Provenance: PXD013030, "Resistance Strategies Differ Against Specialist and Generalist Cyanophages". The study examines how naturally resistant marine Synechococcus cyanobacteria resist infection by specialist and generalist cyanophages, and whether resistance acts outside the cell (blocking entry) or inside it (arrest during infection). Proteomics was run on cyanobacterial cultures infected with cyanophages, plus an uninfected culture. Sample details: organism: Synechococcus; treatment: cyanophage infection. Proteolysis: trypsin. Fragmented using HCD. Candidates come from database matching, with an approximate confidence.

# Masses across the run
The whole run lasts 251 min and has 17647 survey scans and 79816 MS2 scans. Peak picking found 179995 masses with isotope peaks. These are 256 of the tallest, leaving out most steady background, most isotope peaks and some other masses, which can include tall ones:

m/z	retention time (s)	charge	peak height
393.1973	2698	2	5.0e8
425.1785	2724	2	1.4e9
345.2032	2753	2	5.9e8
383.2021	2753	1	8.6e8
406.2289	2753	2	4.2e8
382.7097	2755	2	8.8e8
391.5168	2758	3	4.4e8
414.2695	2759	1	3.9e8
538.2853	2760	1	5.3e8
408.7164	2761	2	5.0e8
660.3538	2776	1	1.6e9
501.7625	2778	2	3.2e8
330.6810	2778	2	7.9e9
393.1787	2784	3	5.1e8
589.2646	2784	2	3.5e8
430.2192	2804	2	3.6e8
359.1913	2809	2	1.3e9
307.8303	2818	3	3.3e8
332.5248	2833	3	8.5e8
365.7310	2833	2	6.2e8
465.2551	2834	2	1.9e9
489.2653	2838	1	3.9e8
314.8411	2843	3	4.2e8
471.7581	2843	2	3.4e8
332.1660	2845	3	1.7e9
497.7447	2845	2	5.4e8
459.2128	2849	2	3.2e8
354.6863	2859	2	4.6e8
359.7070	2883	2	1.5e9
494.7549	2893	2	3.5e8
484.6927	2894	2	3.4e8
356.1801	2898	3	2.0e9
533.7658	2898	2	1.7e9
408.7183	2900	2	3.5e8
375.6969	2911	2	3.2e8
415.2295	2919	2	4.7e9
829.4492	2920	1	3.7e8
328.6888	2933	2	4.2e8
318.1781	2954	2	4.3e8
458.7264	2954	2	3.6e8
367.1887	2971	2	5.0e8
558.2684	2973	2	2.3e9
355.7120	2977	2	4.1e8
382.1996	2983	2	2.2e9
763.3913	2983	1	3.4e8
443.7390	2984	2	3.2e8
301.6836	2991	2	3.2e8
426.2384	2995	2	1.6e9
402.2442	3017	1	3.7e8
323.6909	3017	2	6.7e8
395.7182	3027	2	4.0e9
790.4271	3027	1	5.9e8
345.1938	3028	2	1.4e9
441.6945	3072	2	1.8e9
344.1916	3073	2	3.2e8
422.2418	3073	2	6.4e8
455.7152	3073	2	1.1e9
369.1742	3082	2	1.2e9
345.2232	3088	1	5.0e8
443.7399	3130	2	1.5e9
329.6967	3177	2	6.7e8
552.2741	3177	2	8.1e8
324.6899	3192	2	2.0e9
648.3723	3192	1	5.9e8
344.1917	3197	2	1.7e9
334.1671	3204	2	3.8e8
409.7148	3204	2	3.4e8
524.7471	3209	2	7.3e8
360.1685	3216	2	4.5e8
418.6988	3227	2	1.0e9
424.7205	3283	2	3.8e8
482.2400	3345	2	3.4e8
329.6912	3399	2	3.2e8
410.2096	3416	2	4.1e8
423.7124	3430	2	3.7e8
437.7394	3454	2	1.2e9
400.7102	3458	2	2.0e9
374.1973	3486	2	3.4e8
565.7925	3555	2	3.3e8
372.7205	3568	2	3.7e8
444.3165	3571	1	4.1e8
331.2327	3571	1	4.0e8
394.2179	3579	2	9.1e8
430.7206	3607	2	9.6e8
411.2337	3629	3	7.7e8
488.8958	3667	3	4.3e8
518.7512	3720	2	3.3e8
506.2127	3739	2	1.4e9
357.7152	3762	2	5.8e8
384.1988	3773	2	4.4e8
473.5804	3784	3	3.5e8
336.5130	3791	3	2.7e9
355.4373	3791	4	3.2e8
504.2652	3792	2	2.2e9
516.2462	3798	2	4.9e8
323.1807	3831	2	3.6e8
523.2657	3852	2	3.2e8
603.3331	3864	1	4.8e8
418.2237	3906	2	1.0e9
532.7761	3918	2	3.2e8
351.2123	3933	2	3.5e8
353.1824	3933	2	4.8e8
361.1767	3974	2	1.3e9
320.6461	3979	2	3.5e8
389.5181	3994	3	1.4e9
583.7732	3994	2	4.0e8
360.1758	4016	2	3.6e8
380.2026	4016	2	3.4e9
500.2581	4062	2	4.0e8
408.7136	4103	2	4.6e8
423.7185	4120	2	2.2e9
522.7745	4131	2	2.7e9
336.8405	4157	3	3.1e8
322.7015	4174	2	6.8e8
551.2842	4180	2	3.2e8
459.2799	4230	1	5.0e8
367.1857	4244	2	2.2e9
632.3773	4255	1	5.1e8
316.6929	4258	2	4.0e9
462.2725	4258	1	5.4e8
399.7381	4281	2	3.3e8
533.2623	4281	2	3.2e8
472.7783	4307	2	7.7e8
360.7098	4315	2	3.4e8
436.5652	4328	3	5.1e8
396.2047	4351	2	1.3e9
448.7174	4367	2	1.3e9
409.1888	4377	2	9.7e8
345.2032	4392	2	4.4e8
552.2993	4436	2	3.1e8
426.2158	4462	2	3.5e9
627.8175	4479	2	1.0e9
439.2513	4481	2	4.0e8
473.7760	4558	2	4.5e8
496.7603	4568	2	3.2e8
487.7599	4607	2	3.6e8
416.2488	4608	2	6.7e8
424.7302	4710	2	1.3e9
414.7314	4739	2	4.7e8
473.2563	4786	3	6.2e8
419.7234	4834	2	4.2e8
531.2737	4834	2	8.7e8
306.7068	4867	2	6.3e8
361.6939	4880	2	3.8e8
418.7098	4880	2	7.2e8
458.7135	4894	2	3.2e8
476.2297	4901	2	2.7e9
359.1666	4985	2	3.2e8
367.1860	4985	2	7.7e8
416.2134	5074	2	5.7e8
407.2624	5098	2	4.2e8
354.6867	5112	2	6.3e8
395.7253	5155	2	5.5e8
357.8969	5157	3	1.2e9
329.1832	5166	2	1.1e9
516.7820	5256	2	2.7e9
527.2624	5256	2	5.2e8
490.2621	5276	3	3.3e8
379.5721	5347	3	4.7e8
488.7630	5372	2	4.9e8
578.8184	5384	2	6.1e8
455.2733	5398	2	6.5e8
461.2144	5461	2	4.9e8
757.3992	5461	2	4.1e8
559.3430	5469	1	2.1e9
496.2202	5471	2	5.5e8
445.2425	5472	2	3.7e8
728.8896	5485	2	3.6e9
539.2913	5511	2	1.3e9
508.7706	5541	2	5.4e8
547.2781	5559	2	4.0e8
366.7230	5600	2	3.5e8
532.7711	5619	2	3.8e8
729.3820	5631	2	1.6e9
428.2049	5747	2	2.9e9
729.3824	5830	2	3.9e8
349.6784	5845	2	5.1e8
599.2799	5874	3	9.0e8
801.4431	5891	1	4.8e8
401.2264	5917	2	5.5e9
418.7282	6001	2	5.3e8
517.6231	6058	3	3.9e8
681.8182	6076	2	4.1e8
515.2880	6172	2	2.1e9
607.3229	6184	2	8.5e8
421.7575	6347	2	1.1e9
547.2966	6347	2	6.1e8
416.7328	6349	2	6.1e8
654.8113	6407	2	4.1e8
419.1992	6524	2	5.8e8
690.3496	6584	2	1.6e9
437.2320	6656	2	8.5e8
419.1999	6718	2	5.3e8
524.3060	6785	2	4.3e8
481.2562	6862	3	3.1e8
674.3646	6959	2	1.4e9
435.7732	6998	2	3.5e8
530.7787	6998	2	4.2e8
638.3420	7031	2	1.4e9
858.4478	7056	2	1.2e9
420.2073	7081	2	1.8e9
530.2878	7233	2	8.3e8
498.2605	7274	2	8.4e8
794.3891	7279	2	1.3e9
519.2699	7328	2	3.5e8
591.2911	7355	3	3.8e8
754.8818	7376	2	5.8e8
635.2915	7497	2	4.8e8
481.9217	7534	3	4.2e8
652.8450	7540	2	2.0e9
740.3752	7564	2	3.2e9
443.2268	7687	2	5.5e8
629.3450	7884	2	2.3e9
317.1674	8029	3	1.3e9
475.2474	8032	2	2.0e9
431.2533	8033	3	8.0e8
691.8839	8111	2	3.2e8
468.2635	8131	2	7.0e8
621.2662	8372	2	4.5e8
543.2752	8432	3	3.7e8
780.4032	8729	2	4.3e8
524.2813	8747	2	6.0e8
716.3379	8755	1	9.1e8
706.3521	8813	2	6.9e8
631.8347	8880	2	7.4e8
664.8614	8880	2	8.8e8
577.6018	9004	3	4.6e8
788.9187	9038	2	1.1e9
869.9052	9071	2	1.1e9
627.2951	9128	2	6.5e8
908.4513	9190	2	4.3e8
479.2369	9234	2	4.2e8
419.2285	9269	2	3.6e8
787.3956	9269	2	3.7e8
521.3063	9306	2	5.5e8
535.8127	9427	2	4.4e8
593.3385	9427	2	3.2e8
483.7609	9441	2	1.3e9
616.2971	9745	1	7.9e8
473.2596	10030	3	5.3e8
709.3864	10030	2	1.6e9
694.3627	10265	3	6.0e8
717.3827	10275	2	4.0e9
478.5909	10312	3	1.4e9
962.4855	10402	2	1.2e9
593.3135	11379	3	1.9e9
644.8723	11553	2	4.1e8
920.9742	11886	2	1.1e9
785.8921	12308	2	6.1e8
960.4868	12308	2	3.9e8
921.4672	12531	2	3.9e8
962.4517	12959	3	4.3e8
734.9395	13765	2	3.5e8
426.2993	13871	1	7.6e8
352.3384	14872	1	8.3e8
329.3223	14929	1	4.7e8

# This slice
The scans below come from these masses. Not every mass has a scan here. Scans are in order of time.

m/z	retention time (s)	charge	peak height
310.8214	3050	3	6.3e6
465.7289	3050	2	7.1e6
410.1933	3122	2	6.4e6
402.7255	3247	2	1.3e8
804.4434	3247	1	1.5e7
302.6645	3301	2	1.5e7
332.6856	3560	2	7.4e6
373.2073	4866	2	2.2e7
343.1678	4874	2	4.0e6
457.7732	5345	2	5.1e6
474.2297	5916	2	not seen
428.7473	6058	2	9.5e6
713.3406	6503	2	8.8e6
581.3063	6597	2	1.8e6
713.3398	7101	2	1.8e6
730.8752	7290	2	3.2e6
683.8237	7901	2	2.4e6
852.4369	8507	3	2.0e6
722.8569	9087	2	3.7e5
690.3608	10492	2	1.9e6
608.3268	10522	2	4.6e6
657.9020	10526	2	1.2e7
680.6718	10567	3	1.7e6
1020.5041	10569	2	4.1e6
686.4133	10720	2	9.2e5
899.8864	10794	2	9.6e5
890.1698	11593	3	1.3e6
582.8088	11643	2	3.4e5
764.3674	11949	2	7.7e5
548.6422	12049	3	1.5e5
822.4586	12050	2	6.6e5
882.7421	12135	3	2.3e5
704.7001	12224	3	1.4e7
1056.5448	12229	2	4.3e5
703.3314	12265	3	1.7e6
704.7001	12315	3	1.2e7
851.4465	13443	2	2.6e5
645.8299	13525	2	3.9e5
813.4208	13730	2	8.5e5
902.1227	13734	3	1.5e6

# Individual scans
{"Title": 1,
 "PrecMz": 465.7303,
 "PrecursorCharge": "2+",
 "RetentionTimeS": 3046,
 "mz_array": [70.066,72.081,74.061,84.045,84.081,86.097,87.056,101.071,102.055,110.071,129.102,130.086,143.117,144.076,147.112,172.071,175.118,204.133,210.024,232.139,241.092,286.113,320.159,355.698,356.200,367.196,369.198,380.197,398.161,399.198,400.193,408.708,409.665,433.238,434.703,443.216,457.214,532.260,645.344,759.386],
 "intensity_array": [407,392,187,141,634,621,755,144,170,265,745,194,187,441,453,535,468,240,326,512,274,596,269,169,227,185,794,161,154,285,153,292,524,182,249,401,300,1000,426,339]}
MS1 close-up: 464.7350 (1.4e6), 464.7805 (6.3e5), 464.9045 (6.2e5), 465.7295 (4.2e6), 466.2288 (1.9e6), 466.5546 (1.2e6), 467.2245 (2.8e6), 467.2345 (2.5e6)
Leading candidate: (cam)-GGNLYHGR [probable]
Peak assignments:
175.118  y1
232.139  y2
369.198  y3
532.260  y4
645.344  y5
759.386  y6
380.197  y6++
408.708  y7++
172.071  b2
286.113  b3
399.198  b4
400.193  y7-NH3++
87.056  a1
144.076  a2
457.214  prec-NH3++
86.097  immonium L/I
110.071  immonium H

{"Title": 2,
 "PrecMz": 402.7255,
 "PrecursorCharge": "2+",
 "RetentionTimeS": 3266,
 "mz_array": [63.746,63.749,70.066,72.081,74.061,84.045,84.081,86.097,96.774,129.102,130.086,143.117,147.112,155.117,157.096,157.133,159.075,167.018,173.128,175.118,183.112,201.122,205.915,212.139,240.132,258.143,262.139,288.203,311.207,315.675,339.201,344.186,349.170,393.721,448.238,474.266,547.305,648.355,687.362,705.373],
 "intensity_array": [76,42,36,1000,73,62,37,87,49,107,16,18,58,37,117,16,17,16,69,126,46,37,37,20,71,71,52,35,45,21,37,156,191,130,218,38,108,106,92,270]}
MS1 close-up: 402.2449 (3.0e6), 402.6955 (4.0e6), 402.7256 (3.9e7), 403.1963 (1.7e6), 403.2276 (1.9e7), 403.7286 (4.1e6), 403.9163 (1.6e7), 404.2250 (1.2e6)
Leading candidate: VGTVVSDK [secure]
Peak assignments:
147.112  y1
262.139  y2
349.170  y3
448.238  y4
547.305  y5
648.355  y6
705.373  y7
157.096  b2
258.143  b3
130.086  y1-NH3
315.675  y6-H2O++
687.362  y7-H2O
344.186  y7-H2O++
240.132  b3-H2O
339.201  b4-H2O
129.102  a2
393.721  prec-H2O++
159.075  internal-GT
173.128  internal-TV-CO
183.112  internal-TV-H2O
201.122  internal-TV
72.081  immonium V
74.061  immonium T
84.081  immonium K-NH3

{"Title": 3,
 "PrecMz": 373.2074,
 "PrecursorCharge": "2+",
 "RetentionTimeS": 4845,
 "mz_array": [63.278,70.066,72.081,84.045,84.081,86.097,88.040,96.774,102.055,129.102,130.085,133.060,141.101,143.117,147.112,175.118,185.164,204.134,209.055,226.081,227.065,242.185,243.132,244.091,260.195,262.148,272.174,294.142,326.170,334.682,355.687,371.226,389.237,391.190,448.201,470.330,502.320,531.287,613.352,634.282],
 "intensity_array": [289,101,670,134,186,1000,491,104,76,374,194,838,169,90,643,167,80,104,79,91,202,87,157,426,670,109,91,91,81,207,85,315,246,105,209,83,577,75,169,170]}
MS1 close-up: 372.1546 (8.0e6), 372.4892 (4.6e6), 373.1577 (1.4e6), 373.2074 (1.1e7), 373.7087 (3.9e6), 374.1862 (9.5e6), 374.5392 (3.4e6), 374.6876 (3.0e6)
Leading candidate: no peptide assigned

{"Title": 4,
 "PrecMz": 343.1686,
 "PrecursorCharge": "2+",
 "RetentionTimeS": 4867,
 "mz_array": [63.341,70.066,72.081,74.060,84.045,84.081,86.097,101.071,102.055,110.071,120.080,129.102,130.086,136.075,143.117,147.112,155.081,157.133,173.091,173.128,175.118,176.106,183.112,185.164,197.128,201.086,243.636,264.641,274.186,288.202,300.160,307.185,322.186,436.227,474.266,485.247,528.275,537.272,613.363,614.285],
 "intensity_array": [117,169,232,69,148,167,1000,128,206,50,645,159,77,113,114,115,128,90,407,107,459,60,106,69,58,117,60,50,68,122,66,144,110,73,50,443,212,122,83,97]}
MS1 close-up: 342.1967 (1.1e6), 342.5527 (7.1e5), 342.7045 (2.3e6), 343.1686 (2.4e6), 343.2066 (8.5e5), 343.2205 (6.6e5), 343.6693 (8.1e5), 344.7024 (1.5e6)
Leading candidate: no confident match

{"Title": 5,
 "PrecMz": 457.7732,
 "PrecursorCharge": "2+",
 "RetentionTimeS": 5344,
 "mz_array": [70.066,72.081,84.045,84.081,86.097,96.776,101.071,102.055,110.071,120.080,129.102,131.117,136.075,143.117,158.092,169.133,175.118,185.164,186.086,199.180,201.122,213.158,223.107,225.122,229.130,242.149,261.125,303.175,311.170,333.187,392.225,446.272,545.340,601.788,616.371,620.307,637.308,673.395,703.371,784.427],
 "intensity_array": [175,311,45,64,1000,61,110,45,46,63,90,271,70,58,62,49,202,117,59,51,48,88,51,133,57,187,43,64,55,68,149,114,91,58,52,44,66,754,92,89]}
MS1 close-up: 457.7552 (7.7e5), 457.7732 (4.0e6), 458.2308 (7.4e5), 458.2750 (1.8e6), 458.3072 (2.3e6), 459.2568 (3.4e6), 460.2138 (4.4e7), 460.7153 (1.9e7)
Leading candidate: LQGAVLSAR [secure]
Peak assignments:
175.118  y1
333.187  y3
446.272  y4
545.340  y5
616.371  y6
673.395  y7
242.149  b2
158.092  y1-NH3
229.130  y2-NH3
784.427  y8-NH3
392.225  y8-H2O++
225.122  b2-NH3
185.164  internal-VL-CO
186.086  internal-QG
201.122  internal-LS
213.158  internal-VL
72.081  immonium V
84.045  immonium Q-NH3
86.097  immonium L/I
101.071  immonium Q

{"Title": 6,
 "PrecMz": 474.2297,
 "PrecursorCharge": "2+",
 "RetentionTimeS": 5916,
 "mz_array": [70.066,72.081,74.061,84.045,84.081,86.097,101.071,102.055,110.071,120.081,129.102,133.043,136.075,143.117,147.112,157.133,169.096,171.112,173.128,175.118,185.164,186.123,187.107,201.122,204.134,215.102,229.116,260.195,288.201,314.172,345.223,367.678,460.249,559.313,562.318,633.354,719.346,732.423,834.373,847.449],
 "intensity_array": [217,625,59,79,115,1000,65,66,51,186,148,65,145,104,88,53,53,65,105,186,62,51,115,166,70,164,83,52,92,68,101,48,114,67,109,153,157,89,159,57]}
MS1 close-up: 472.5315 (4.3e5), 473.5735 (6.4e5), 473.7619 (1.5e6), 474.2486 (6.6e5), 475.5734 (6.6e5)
Leading candidate: IDC(cam)VDGLR [probable]
Peak assignments:
175.118  y1
288.201  y2
345.223  y3
460.249  y4
559.313  y5
719.346  y6
834.373  y7
229.116  b2
201.122  a2
143.117  internal-GL-CO
171.112  internal-GL
187.107  internal-VD-CO
215.102  internal-VD
72.081  immonium V
86.097  immonium L/I
133.043  immonium C(cam)

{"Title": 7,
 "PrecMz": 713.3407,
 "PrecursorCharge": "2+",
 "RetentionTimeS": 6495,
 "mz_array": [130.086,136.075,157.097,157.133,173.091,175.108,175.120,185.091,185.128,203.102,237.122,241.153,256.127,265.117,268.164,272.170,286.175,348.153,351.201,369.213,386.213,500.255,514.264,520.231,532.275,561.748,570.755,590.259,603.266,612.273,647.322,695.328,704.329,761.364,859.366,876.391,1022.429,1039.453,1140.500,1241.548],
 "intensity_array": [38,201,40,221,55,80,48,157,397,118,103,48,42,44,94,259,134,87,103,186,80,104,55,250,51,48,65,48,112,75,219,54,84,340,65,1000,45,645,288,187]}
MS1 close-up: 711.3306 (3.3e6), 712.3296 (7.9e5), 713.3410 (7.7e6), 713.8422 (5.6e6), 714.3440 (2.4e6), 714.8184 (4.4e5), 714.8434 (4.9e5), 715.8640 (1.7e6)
Leading candidate: LATTYN(deam)NFNNPR [probable]; else LATTYNN(deam)FNNPR [outside chance]
Peak assignments (top candidate):
175.120  y1
272.170  y2
386.213  y3
500.255  y4
647.322  y5
761.364  y6
876.391  y7
1039.453  y8
520.231  y8++
1140.500  y9
570.755  y9++
1241.548  y10
185.128  b2
286.175  b3
859.366  y7-NH3
1022.429  y8-NH3
561.748  y9-H2O++
612.273  y10-H2O++
268.164  b3-H2O
369.213  b4-H2O
532.275  b5-H2O
157.133  a2
704.329  prec-H2O++
173.091  internal-AT
175.108  internal-TT-CO
185.091  internal-TT-H2O
203.102  internal-TT
237.122  internal-TY-CO
265.117  internal-TY
136.075  immonium Y

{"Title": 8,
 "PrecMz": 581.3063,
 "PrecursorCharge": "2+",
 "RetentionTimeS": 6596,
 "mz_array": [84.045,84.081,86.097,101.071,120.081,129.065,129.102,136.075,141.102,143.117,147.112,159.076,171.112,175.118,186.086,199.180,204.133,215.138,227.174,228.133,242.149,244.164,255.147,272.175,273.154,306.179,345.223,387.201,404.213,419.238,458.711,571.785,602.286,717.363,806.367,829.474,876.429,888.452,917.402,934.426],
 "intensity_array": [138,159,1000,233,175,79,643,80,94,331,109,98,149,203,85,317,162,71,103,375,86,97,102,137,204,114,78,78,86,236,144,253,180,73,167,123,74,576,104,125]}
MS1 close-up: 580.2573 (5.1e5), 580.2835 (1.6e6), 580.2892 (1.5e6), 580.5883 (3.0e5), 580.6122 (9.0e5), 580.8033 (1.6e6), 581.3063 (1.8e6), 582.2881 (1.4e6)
Leading candidate: LLQC(cam)ELAEGK via the M+1 peak [secure]
Peak assignments:
147.112  y1
204.133  y2
404.213  y4
806.367  y7
934.426  y8
227.174  b2
129.102  y1-H2O
917.402  y8-NH3
458.711  y8-H2O++
199.180  a2
84.045  immonium E-H2O
84.081  immonium K-NH3
86.097  immonium L/I
101.071  immonium Q

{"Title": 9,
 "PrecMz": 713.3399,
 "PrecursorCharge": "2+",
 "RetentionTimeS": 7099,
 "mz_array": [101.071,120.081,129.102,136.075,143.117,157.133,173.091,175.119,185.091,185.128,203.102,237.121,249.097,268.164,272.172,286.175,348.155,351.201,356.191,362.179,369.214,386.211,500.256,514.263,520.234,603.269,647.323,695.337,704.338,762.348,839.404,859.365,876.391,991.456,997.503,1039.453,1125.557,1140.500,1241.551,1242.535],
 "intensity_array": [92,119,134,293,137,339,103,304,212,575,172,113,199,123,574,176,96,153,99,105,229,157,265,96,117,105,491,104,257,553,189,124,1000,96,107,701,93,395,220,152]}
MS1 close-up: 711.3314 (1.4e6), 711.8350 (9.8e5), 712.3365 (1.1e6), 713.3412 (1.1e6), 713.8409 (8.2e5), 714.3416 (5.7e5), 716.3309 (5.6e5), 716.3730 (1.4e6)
The same precursor as scan 7, but 10 min later. A modification may sit on another residue here, which would move the fragments between the two sites. The peaks in common include scan 7's y3, y4, y5, y7, y8, y8++, y9 and y10.
Leading candidate: LATTYNN(deam)FNNPR [secure]
Peak assignments:
175.119  y1
272.172  y2
386.211  y3
500.256  y4
647.323  y5
762.348  y6
876.391  y7
1039.453  y8
520.234  y8++
1140.500  y9
1241.551  y10
185.128  b2
286.175  b3
859.365  y7-NH3
268.164  b3-H2O
369.214  b4-H2O
157.133  a2
704.338  prec-H2O++
173.091  internal-AT
185.091  internal-TT-H2O
203.102  internal-TT
120.081  immonium F
136.075  immonium Y

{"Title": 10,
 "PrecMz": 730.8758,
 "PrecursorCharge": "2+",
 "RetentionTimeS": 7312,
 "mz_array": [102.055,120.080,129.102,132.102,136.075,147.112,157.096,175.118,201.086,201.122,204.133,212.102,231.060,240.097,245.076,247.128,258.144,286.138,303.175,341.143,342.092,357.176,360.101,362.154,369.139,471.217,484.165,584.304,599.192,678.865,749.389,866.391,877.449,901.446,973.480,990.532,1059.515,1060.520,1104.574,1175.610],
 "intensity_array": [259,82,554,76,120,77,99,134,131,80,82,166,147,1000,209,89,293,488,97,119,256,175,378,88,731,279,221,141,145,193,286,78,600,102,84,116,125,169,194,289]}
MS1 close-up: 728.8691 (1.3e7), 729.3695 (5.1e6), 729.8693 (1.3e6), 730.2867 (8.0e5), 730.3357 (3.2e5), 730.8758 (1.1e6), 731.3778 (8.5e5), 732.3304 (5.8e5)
Leading candidate: (cam)-VEANIGAPQVSYR [probable]
Peak assignments:
175.118  y1
749.389  y6
877.449  y8
990.532  y9
1104.574  y10
1175.610  y11
157.096  b1
286.138  b2
357.176  b3
471.217  b4
584.304  b5
129.102  a1
258.144  a2
201.086  internal-EA
102.055  immonium E
136.075  immonium Y

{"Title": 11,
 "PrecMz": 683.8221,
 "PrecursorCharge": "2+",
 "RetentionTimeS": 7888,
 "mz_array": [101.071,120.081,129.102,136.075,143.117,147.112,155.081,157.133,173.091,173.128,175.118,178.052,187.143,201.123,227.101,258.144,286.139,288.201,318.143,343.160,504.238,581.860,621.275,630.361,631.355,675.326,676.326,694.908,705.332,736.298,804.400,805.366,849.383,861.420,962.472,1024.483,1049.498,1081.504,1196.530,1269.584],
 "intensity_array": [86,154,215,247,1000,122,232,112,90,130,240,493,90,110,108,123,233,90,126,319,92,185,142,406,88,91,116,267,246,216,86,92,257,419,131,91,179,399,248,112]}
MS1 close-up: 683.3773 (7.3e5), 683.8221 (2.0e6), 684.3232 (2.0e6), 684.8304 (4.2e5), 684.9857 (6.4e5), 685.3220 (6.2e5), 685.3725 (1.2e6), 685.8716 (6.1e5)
Leading candidate: PGYSLLDC(cam)QASR [secure]
Peak assignments:
175.118  y1
621.275  y5
736.298  y6
849.383  y7
962.472  y8
1049.498  y9
1269.584  y11
155.081  b2
318.143  b3
101.071  immonium Q
136.075  immonium Y

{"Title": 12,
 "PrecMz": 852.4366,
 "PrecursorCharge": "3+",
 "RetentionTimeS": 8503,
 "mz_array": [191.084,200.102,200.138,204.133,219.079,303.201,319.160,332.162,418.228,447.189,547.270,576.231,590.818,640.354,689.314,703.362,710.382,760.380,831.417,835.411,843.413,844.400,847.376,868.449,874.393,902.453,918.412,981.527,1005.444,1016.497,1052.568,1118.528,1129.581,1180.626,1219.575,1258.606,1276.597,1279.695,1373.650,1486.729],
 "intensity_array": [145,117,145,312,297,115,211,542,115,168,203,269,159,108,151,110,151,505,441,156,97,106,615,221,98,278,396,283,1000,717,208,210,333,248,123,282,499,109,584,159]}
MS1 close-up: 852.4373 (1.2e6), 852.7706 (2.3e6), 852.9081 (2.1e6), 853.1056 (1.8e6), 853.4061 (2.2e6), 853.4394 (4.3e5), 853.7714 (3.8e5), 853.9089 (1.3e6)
Leading candidate: AKPIADSNAIAQVGTISAGNDEEVGK [secure]
Peak assignments:
204.133  y2
303.201  y3
847.376  y8
918.412  y9
1005.444  y10
1118.528  y11
1219.575  y12
1276.597  y13
200.138  b2
868.449  b9
981.527  b10
1052.568  b11
1180.626  b12
590.818  b12++
1279.695  b13
640.354  b13++
710.382  b15-H2O++
200.102  internal-AQ

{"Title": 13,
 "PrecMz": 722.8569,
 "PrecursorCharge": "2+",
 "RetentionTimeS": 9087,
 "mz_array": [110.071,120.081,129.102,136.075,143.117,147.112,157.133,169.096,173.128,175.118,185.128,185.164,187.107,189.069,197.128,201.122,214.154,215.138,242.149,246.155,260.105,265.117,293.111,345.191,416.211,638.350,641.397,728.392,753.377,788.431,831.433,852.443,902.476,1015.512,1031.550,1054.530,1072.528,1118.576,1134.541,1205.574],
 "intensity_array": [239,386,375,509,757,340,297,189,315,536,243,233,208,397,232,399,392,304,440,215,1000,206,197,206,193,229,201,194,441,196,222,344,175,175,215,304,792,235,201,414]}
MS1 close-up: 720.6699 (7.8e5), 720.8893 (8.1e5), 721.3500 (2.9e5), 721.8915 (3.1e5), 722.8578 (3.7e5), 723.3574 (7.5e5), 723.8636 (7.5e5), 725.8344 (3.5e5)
Leading candidate: MGAIGYVN(deam)QSYIK [secure]
Peak assignments:
147.112  y1
638.350  y5
753.377  y6
852.443  y7
1015.512  y8
1072.528  y9
189.069  b2
260.105  b3
129.102  y1-H2O
242.149  internal-GAI
136.075  immonium Y

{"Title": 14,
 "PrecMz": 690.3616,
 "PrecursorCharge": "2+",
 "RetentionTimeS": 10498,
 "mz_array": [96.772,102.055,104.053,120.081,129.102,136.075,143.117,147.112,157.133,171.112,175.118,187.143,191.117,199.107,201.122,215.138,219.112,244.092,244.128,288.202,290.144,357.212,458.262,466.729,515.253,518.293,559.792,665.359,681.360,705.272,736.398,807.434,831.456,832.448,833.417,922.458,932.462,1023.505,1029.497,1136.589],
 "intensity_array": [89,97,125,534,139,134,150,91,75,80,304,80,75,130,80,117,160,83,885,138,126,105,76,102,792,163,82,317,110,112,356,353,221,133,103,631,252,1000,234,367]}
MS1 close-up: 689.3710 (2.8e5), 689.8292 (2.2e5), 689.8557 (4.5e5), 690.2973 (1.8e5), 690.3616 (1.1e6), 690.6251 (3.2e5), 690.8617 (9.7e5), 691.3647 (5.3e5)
Leading candidate: SGVLTDAAFTELR [secure]
Peak assignments:
175.118  y1
288.202  y2
518.293  y4
665.359  y5
736.398  y6
807.434  y7
922.458  y8
1023.505  y9
1136.589  y10
244.128  b3
357.212  b4
458.262  b5
559.792  y10-H2O++
681.360  prec-H2O++
187.143  internal-LT-CO
191.117  internal-AF-CO
215.138  internal-LT
219.112  internal-AF
102.055  immonium E
120.081  immonium F

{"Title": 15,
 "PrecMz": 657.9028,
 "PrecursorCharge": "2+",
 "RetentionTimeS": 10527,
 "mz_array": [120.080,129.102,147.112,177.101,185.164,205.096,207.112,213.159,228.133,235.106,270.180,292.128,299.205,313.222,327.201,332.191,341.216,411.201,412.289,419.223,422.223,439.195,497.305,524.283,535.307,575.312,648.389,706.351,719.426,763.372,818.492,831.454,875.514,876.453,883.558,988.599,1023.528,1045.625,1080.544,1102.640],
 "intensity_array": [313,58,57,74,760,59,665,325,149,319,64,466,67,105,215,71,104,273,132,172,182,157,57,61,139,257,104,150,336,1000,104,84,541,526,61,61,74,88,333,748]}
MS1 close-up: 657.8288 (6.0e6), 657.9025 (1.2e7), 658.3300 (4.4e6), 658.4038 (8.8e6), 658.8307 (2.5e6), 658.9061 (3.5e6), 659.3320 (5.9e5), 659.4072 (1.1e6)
Leading candidate: VLGGLGVAIISTSK [secure]
Peak assignments:
147.112  y1
422.223  y4
535.307  y5
648.389  y6
719.426  y7
818.492  y8
875.514  y9
988.599  y10
1045.625  y11
1102.640  y12
213.159  b2
270.180  b3
327.201  b4
497.305  b6
129.102  y1-H2O
185.164  a2
299.205  a4
228.133  internal-LGG
341.216  internal-LGGL
Probably co-isolated: SFGFIGMGVSGGAK [z=2] - b2 235.106, b3 292.128, y4 332.191, y5 419.223, b4 439.195, y7 575.312, y8 706.351, y9 763.372, y10 876.453, y11 1023.528, y12 1080.544

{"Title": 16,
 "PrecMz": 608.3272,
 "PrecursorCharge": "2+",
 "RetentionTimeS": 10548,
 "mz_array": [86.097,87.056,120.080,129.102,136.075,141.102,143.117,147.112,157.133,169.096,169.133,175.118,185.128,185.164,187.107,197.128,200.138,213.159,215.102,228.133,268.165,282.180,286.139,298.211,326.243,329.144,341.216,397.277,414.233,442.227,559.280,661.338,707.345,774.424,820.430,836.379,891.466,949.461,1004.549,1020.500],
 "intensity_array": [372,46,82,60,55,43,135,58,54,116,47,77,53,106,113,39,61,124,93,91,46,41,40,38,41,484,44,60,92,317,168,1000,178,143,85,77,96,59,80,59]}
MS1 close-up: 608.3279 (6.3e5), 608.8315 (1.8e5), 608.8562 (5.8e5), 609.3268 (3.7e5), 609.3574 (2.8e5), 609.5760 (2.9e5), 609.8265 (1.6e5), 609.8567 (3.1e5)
Leading candidate: DVNLIPFAGNR [secure]
Peak assignments:
175.118  y1
661.338  y6
774.424  y7
215.102  b2
329.144  b3
442.227  b4
187.107  a2
414.233  a4
200.138  internal-NL-CO
228.133  internal-NL
341.216  internal-NLI
86.097  immonium L/I
87.056  immonium N
120.080  immonium F

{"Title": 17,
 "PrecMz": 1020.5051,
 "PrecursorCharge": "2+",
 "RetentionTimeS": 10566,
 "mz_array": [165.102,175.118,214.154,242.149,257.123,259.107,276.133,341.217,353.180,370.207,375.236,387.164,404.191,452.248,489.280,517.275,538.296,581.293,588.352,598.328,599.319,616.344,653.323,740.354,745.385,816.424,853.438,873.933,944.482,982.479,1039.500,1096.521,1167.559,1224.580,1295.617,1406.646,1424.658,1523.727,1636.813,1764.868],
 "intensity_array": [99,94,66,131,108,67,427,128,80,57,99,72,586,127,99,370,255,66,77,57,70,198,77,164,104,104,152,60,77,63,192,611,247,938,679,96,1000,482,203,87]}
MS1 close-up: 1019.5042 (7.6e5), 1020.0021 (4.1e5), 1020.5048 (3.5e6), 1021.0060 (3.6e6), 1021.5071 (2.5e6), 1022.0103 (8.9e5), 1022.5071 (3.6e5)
Leading candidate: FQQLVEAGAGGELSDYSLR [secure]
Peak assignments:
175.118  y1
375.236  y3
538.296  y4
653.323  y5
740.354  y6
853.438  y7
982.479  y8
1039.500  y9
1096.521  y10
1167.559  y11
1224.580  y12
1295.617  y13
1424.658  y14
1523.727  y15
1636.813  y16
1764.868  y17
276.133  b2
404.191  b3
517.275  b4
616.344  b5
745.385  b6
816.424  b7
944.482  b9
1406.646  y14-H2O
873.933  y17-H2O++
259.107  b2-NH3
387.164  b3-NH3
598.328  b5-H2O
599.319  b5-NH3
489.280  a4
588.352  a5
214.154  internal-QL-CO
242.149  internal-QL
257.123  internal-QQ
341.217  internal-QLV
370.207  internal-QQL

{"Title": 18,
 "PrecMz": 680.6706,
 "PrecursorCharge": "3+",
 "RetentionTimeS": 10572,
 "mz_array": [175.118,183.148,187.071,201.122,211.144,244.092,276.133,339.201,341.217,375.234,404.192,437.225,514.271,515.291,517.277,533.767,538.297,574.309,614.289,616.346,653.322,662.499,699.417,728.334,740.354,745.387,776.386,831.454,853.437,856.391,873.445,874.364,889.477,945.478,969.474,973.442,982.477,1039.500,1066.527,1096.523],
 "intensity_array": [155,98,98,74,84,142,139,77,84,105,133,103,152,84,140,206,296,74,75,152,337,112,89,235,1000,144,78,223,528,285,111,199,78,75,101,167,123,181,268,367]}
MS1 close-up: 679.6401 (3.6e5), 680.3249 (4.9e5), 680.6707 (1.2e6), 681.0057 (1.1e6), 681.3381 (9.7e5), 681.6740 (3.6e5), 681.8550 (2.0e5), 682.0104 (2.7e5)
The same neutral mass as scan 17, in a different charge state and at about the same time. The peaks in common include scan 17's y3, y4, y5, y6, y7, y8, y9 and y10.
Leading candidate: FQQLVEAGAGGELSDYSLR [secure]
Peak assignments:
175.118  y1
375.234  y3
538.297  y4
653.322  y5
740.354  y6
853.437  y7
982.477  y8
1039.500  y9
1096.523  y10
276.133  b2
404.192  b3
517.277  b4
616.346  b5
745.387  b6
873.445  b8
187.071  internal-GE
201.122  internal-LS
244.092  internal-GGE
341.217  internal-QLV

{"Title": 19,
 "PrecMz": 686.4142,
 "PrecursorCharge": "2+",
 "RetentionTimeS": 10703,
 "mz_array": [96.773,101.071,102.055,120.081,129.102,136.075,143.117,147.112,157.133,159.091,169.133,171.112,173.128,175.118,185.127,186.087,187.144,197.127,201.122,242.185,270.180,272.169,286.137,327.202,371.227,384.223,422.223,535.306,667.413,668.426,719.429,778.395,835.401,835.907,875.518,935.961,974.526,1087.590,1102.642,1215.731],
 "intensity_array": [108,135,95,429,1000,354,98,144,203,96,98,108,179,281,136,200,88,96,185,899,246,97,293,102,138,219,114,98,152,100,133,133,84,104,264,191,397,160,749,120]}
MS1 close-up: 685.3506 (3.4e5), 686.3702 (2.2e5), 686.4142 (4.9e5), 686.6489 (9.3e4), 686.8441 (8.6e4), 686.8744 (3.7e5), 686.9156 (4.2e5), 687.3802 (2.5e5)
Compared with scan 15, the neutral mass is about 57.02 Da heavier. Recurring here: scan 15's y1, y4, y5, y7, y9 and y12. Moved by the same mass: scan 15's b2 to 270.180, b3 to 327.202, b4 to 384.223.
Leading candidate: (cam)-VLGGLGVAIISTSK [probable]
Peak assignments:
147.112  y1
422.223  y4
535.306  y5
719.429  y7
875.518  y9
1102.642  y12
1215.731  y13
270.180  b2
327.202  b3
384.223  b4
129.102  a1
242.185  a2
143.117  internal-LG-CO
157.133  internal-AI-CO
171.112  internal-LG
173.128  internal-IS-CO
185.127  internal-AI
201.122  internal-IS

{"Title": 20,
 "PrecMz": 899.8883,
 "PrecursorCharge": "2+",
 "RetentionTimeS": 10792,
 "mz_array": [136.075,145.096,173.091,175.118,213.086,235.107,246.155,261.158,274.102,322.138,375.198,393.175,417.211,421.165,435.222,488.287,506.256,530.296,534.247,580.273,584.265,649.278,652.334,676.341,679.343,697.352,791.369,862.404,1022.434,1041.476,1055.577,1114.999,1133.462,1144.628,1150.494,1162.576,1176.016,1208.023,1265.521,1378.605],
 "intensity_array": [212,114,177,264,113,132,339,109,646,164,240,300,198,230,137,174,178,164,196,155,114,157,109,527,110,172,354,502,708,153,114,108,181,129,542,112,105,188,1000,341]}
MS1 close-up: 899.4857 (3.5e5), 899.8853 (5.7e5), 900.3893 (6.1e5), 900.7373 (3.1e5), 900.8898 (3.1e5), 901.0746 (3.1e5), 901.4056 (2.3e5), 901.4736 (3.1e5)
Leading candidate: TGDFLDQC(cam)ADGMLEAR [secure]
Peak assignments:
175.118  y1
246.155  y2
375.198  y3
676.341  y6
791.369  y7
862.404  y8
1022.434  y9
1150.494  y10
1265.521  y11
1378.605  y12
274.102  b3
649.278  b6
1133.462  y10-NH3
261.158  internal-FL

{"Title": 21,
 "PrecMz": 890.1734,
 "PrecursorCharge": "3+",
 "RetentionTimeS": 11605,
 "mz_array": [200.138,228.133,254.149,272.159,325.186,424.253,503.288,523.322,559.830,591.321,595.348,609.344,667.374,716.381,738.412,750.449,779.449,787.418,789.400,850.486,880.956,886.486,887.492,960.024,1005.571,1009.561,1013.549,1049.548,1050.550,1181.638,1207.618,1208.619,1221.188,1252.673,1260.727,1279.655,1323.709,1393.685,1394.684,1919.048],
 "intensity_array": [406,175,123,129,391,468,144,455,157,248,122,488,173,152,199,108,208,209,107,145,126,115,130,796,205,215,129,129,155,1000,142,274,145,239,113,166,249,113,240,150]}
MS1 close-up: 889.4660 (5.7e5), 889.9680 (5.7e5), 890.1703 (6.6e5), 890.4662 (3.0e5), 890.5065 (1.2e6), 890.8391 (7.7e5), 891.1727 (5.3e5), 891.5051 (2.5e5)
Leading candidate: NIPVQVVPGVTAGIAAPAYAGIPVTHR [probable]
Peak assignments:
609.344  y5
779.449  y7
850.486  y8
1013.549  y9
1181.638  y11
591.321  y11++
1252.673  y12
1323.709  y13
1919.048  y20
960.024  y20++
1009.561  y21++
1221.188  y25++
228.133  b2
325.186  b3
424.253  b4
750.449  b7
738.412  y15-H2O++
887.492  b9-NH3
200.138  a2
254.149  internal-VPG
523.322  internal-PVQVV
Probably co-isolated: ALSIDAGTYVAGFSHLR [z=2] - b3 272.159, y6 716.381, y7 787.418, y8 886.486, y9 1049.548, y11 1207.618, y13 1393.685

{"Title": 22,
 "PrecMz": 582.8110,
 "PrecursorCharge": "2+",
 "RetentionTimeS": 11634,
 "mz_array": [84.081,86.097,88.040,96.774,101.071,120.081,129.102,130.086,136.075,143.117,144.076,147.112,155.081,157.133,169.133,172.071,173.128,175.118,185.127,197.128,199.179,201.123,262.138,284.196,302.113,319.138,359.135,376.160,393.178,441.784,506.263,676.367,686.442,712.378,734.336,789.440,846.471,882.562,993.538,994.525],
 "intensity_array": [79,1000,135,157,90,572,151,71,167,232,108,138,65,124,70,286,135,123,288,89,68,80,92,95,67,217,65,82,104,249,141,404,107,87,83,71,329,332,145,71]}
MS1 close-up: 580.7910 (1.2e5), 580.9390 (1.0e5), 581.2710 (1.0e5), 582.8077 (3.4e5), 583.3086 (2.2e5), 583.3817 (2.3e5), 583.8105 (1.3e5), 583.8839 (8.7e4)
Leading candidate: NGFGIGILMDK [probable]
Peak assignments:
147.112  y1
262.138  y2
393.178  y3
506.263  y4
676.367  y6
846.471  y8
993.538  y9
172.071  b2
319.138  b3
376.160  b4
129.102  y1-H2O
130.086  y1-NH3
302.113  b3-NH3
359.135  b4-NH3
144.076  a2
284.196  internal-IGI
84.081  immonium K-NH3
86.097  immonium L/I
88.040  immonium D
120.081  immonium F

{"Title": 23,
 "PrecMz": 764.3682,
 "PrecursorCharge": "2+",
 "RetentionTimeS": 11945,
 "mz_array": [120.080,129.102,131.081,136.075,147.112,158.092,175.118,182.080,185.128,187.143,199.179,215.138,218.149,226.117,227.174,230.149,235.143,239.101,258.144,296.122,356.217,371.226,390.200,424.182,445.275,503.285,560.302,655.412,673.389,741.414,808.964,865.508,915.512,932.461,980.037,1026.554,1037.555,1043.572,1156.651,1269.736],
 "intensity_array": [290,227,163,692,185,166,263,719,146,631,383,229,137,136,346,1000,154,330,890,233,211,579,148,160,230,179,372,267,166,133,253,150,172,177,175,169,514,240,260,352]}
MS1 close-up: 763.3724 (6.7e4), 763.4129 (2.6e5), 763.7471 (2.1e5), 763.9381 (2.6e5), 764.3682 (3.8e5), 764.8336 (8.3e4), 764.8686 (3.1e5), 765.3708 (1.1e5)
Leading candidate: LLEFLSSDQAQGGY [secure]
Peak assignments:
182.080  y1
239.101  y2
296.122  y3
424.182  y4
227.174  b2
356.217  b3
503.285  b4
199.179  a2
390.200  internal-LEF
120.080  immonium F
136.075  immonium Y

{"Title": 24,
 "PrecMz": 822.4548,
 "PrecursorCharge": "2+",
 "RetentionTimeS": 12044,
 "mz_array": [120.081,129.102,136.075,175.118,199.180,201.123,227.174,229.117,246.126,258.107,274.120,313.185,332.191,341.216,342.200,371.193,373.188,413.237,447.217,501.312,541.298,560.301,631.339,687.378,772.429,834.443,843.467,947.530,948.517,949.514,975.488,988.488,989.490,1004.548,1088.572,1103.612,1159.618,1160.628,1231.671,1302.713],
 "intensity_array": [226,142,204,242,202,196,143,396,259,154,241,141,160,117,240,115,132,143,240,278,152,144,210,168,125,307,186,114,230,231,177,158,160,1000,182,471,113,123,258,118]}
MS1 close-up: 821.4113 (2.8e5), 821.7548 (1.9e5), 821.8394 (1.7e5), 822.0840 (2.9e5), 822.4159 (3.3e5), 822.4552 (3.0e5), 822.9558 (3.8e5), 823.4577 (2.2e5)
Leading candidate: VELAQVGLFADGVAVR [secure]
Peak assignments:
175.118  y1
501.312  y5
687.378  y7
834.443  y8
947.530  y9
1004.548  y10
1103.612  y11
1231.671  y12
1302.713  y13
229.117  b2
342.200  b3
413.237  b4
541.298  b5
201.123  a2
313.185  internal-LAQ
120.081  immonium F

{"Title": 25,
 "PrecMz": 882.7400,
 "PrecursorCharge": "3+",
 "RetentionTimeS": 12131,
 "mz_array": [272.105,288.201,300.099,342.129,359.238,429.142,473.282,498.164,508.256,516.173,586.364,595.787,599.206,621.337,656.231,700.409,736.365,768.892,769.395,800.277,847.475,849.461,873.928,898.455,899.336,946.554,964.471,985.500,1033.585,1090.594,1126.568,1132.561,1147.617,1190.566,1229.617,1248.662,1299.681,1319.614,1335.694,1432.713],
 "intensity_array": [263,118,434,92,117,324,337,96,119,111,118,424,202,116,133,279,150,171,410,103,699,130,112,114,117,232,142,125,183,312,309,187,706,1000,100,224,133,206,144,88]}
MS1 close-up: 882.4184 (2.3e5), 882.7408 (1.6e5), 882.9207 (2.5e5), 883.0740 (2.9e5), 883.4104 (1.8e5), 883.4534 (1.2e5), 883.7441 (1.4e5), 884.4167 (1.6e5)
Leading candidate: TM(ox)C(cam)TFLGASTQLEPEDLDLSM(ox)VR [probable]
Peak assignments:
508.256  y4
621.337  y5
736.365  y6
849.461  y7
964.471  y8
1190.566  y10
595.787  y10++
1319.614  y11
1432.713  y12
1126.568  y10-CH4SO
342.129  internal-PED

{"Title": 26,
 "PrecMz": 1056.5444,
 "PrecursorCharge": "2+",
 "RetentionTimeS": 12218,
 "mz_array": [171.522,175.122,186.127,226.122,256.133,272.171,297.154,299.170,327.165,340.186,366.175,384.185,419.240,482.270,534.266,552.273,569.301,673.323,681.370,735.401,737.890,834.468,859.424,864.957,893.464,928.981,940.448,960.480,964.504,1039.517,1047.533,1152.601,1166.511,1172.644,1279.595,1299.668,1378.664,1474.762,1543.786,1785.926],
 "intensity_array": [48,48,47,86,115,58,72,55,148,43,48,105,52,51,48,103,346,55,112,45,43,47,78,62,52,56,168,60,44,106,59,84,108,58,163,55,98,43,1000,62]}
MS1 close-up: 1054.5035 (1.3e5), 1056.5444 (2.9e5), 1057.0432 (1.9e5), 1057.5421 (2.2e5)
Leading candidate: SPAAGK(cam)PFFLVGSDYVFPR [probable]
Peak assignments:
272.171  y2
419.240  y3
681.370  y5
940.448  y8
1039.517  y9
1152.601  y10
1299.668  y11
1543.786  y13
864.957  y14++
1785.926  y15
893.464  y15++
928.981  y16++
964.504  y17++
327.165  b4
384.185  b5
569.301  b6
1172.644  b11
366.175  b5-H2O
552.273  b6-NH3
299.170  a4
1047.533  prec-H2O++
297.154  internal-PAAG
482.270  internal-PAAGK(cam)

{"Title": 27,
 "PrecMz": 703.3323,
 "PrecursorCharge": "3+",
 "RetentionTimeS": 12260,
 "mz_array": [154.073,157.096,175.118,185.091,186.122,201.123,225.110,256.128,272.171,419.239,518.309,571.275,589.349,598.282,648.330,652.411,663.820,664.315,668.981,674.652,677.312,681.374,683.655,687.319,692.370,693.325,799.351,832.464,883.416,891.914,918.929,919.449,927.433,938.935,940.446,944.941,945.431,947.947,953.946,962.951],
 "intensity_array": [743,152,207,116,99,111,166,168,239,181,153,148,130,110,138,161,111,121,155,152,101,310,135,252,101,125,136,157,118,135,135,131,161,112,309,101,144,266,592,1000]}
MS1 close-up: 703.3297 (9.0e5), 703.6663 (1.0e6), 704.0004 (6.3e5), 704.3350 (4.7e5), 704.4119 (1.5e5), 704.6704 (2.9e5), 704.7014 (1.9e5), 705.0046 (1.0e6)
Leading candidate: unidentified

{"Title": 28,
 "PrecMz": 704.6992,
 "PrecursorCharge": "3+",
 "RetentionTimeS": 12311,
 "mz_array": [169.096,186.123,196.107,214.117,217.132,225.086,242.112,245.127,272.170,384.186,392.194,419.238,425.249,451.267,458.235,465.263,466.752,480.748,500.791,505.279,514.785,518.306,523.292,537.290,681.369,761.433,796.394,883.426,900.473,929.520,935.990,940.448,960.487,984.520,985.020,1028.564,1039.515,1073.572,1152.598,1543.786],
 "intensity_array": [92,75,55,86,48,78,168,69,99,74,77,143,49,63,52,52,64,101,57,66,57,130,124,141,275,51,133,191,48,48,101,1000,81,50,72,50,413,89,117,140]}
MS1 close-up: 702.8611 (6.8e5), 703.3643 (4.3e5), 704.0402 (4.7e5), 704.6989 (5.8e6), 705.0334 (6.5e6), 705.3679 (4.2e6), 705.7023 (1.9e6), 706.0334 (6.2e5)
Same neutral mass as scan 26, at another charge, but 2 min later. A modification may sit on another residue here, which would move the fragments between the two sites. Recurring here: scan 26's y2, y3, y5, y8, y9, y10 and y13.
Leading candidate: (cam)-SPAAGKPFFLVGSDYVFPR [favoured]
Peak assignments:
272.170  y2
419.238  y3
518.306  y4
681.369  y5
796.394  y6
883.426  y7
940.448  y8
1039.515  y9
1152.598  y10
1543.786  y13
900.473  y16++
935.990  y17++
984.520  y18++
242.112  b2
384.186  b4
960.487  b9
480.748  b9++
1073.572  b10
537.290  b10++
214.117  a2
169.096  internal-PA
186.123  internal-GK
217.132  internal-PF-CO
245.127  internal-PF
392.194  internal-PFF
425.249  internal-PAAGK
505.279  internal-PFFL
985.020  y18++ 13C

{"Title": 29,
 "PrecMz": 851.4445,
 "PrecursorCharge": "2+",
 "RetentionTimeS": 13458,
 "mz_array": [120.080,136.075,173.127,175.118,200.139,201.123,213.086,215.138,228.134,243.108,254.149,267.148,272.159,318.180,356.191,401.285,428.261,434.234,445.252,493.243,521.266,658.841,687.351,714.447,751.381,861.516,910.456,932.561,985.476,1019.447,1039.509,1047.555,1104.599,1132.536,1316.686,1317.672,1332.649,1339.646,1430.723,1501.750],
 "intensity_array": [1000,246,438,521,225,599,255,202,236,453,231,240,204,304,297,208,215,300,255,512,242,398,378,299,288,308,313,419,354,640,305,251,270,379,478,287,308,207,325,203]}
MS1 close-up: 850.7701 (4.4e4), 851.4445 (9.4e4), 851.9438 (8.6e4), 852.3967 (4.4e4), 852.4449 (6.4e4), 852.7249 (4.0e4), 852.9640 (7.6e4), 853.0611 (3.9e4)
Leading candidate: SLAGGPDGDAFEALLLR [secure]
Peak assignments:
175.118  y1
401.285  y3
714.447  y6
861.516  y7
1104.599  y10
1316.686  y12
658.841  y12++
687.351  y13++
1430.723  y14
1501.750  y15
751.381  y15++
201.123  b2
272.159  b3
254.149  b3-H2O
173.127  a2
213.086  internal-PD
120.080  immonium F

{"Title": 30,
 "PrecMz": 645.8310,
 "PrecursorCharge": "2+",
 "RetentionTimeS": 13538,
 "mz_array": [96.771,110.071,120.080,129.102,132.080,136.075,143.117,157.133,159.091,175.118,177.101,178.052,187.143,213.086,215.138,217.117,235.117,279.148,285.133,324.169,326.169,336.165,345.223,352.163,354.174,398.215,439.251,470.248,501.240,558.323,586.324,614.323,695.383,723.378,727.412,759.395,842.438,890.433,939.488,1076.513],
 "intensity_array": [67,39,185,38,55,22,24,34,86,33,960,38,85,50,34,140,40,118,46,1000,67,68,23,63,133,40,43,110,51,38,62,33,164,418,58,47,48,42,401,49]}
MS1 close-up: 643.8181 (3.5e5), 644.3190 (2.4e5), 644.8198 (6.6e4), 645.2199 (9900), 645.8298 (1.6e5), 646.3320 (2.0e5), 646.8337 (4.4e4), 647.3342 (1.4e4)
Leading candidate: TLWMDLADLGR [probable]
Peak assignments:
175.118  y1
345.223  y3
759.395  y7
890.433  y8
1076.513  y9
215.138  b2
187.143  a2
159.091  immonium W

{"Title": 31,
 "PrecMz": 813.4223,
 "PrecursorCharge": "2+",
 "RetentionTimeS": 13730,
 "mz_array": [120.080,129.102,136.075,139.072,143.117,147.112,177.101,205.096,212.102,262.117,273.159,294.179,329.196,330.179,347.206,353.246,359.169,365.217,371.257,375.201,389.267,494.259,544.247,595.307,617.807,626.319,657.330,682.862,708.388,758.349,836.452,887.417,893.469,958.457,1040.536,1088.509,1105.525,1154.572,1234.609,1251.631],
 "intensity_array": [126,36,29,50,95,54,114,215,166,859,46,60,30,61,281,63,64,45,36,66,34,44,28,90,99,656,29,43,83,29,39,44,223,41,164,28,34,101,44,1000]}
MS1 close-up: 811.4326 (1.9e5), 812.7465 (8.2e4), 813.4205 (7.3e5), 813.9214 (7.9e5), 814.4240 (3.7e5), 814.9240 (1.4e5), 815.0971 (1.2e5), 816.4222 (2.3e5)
Leading candidate: GFGLPNFGQLTEAFK [secure]
Peak assignments:
147.112  y1
294.179  y2
365.217  y3
494.259  y4
595.307  y5
708.388  y6
836.452  y7
893.469  y8
1040.536  y9
1154.572  y10
1251.631  y11
626.319  y11++
682.862  y12++
205.096  b2
262.117  b3
375.201  b4
129.102  y1-H2O
347.206  y3-H2O
1234.609  y11-NH3
617.807  y11-NH3++
177.101  a2
212.102  internal-PN
359.169  internal-PNF
544.247  internal-PNFGQ
657.330  internal-PNFGQL
120.080  immonium F

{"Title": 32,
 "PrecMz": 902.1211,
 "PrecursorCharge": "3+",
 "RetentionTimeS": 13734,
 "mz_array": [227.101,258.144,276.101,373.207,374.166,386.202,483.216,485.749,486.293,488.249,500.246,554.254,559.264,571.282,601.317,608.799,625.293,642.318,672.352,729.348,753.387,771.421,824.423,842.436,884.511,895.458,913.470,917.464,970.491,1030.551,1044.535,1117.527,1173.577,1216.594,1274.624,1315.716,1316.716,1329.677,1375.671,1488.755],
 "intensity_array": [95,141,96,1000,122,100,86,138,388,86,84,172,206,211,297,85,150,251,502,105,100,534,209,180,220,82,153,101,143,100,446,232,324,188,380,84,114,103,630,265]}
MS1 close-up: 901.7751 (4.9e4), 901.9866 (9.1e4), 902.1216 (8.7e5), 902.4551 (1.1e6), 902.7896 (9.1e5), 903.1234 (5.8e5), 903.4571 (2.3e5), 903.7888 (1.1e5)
Leading candidate: SGLQNAASIAGM(ox)VLTTEC(cam)IVADLPEK [secure]
Peak assignments:
373.207  y3
486.293  y4
601.317  y5
672.352  y6
771.421  y7
884.511  y8
1044.535  y9
1173.577  y10
1274.624  y11
1375.671  y12
1488.755  y13
258.144  b3
386.202  b4
500.246  b5
571.282  b6
642.318  b7
729.348  b8
842.436  b9
913.470  b10
970.491  b11
1117.527  b12
1216.594  b13
1329.677  b14
483.216  b5-NH3
554.254  b6-NH3
625.293  b7-NH3
824.423  b9-H2O
895.458  b10-H2O
227.101  internal-PE
276.101  internal-AGM(ox)

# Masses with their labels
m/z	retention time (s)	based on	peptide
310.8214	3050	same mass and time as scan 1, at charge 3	(cam)-GGNLYHGR
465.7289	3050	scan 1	(cam)-GGNLYHGR
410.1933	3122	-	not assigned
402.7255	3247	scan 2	VGTVVSDK
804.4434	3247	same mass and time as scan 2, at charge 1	VGTVVSDK
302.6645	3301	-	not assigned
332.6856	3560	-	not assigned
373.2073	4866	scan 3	not assigned
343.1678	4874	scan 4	not assigned
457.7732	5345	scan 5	LQGAVLSAR
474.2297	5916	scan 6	IDC(cam)VDGLR
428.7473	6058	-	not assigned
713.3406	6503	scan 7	LATTYN(deam)NFNNPR (site uncertain)
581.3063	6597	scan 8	LLQC(cam)ELAEGK via the M+1 peak
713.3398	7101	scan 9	LATTYNN(deam)FNNPR
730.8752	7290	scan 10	(cam)-VEANIGAPQVSYR
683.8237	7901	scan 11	PGYSLLDC(cam)QASR
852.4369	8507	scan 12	AKPIADSNAIAQVGTISAGNDEEVGK
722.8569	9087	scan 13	MGAIGYVN(deam)QSYIK
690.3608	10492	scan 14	SGVLTDAAFTELR
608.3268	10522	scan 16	DVNLIPFAGNR
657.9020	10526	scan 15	VLGGLGVAIISTSK
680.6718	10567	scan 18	FQQLVEAGAGGELSDYSLR
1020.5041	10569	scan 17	FQQLVEAGAGGELSDYSLR
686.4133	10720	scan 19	(cam)-VLGGLGVAIISTSK
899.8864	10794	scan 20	TGDFLDQC(cam)ADGMLEAR
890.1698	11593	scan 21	NIPVQVVPGVTAGIAAPAYAGIPVTHR
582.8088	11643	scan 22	NGFGIGILMDK
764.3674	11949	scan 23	LLEFLSSDQAQGGY
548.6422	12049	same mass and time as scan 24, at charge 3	VELAQVGLFADGVAVR
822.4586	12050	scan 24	VELAQVGLFADGVAVR
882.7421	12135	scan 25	TM(ox)C(cam)TFLGASTQLEPEDLDLSM(ox)VR
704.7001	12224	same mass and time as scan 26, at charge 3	SPAAGK(cam)PFFLVGSDYVFPR
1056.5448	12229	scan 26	SPAAGK(cam)PFFLVGSDYVFPR
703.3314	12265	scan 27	not assigned
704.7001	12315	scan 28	(cam)-SPAAGKPFFLVGSDYVFPR (uncertain)
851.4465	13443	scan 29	SLAGGPDGDAFEALLLR
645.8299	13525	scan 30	TLWMDLADLGR
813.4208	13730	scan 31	GFGLPNFGQLTEAFK
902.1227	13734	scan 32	SGLQNAASIAGM(ox)VLTTEC(cam)IVADLPEK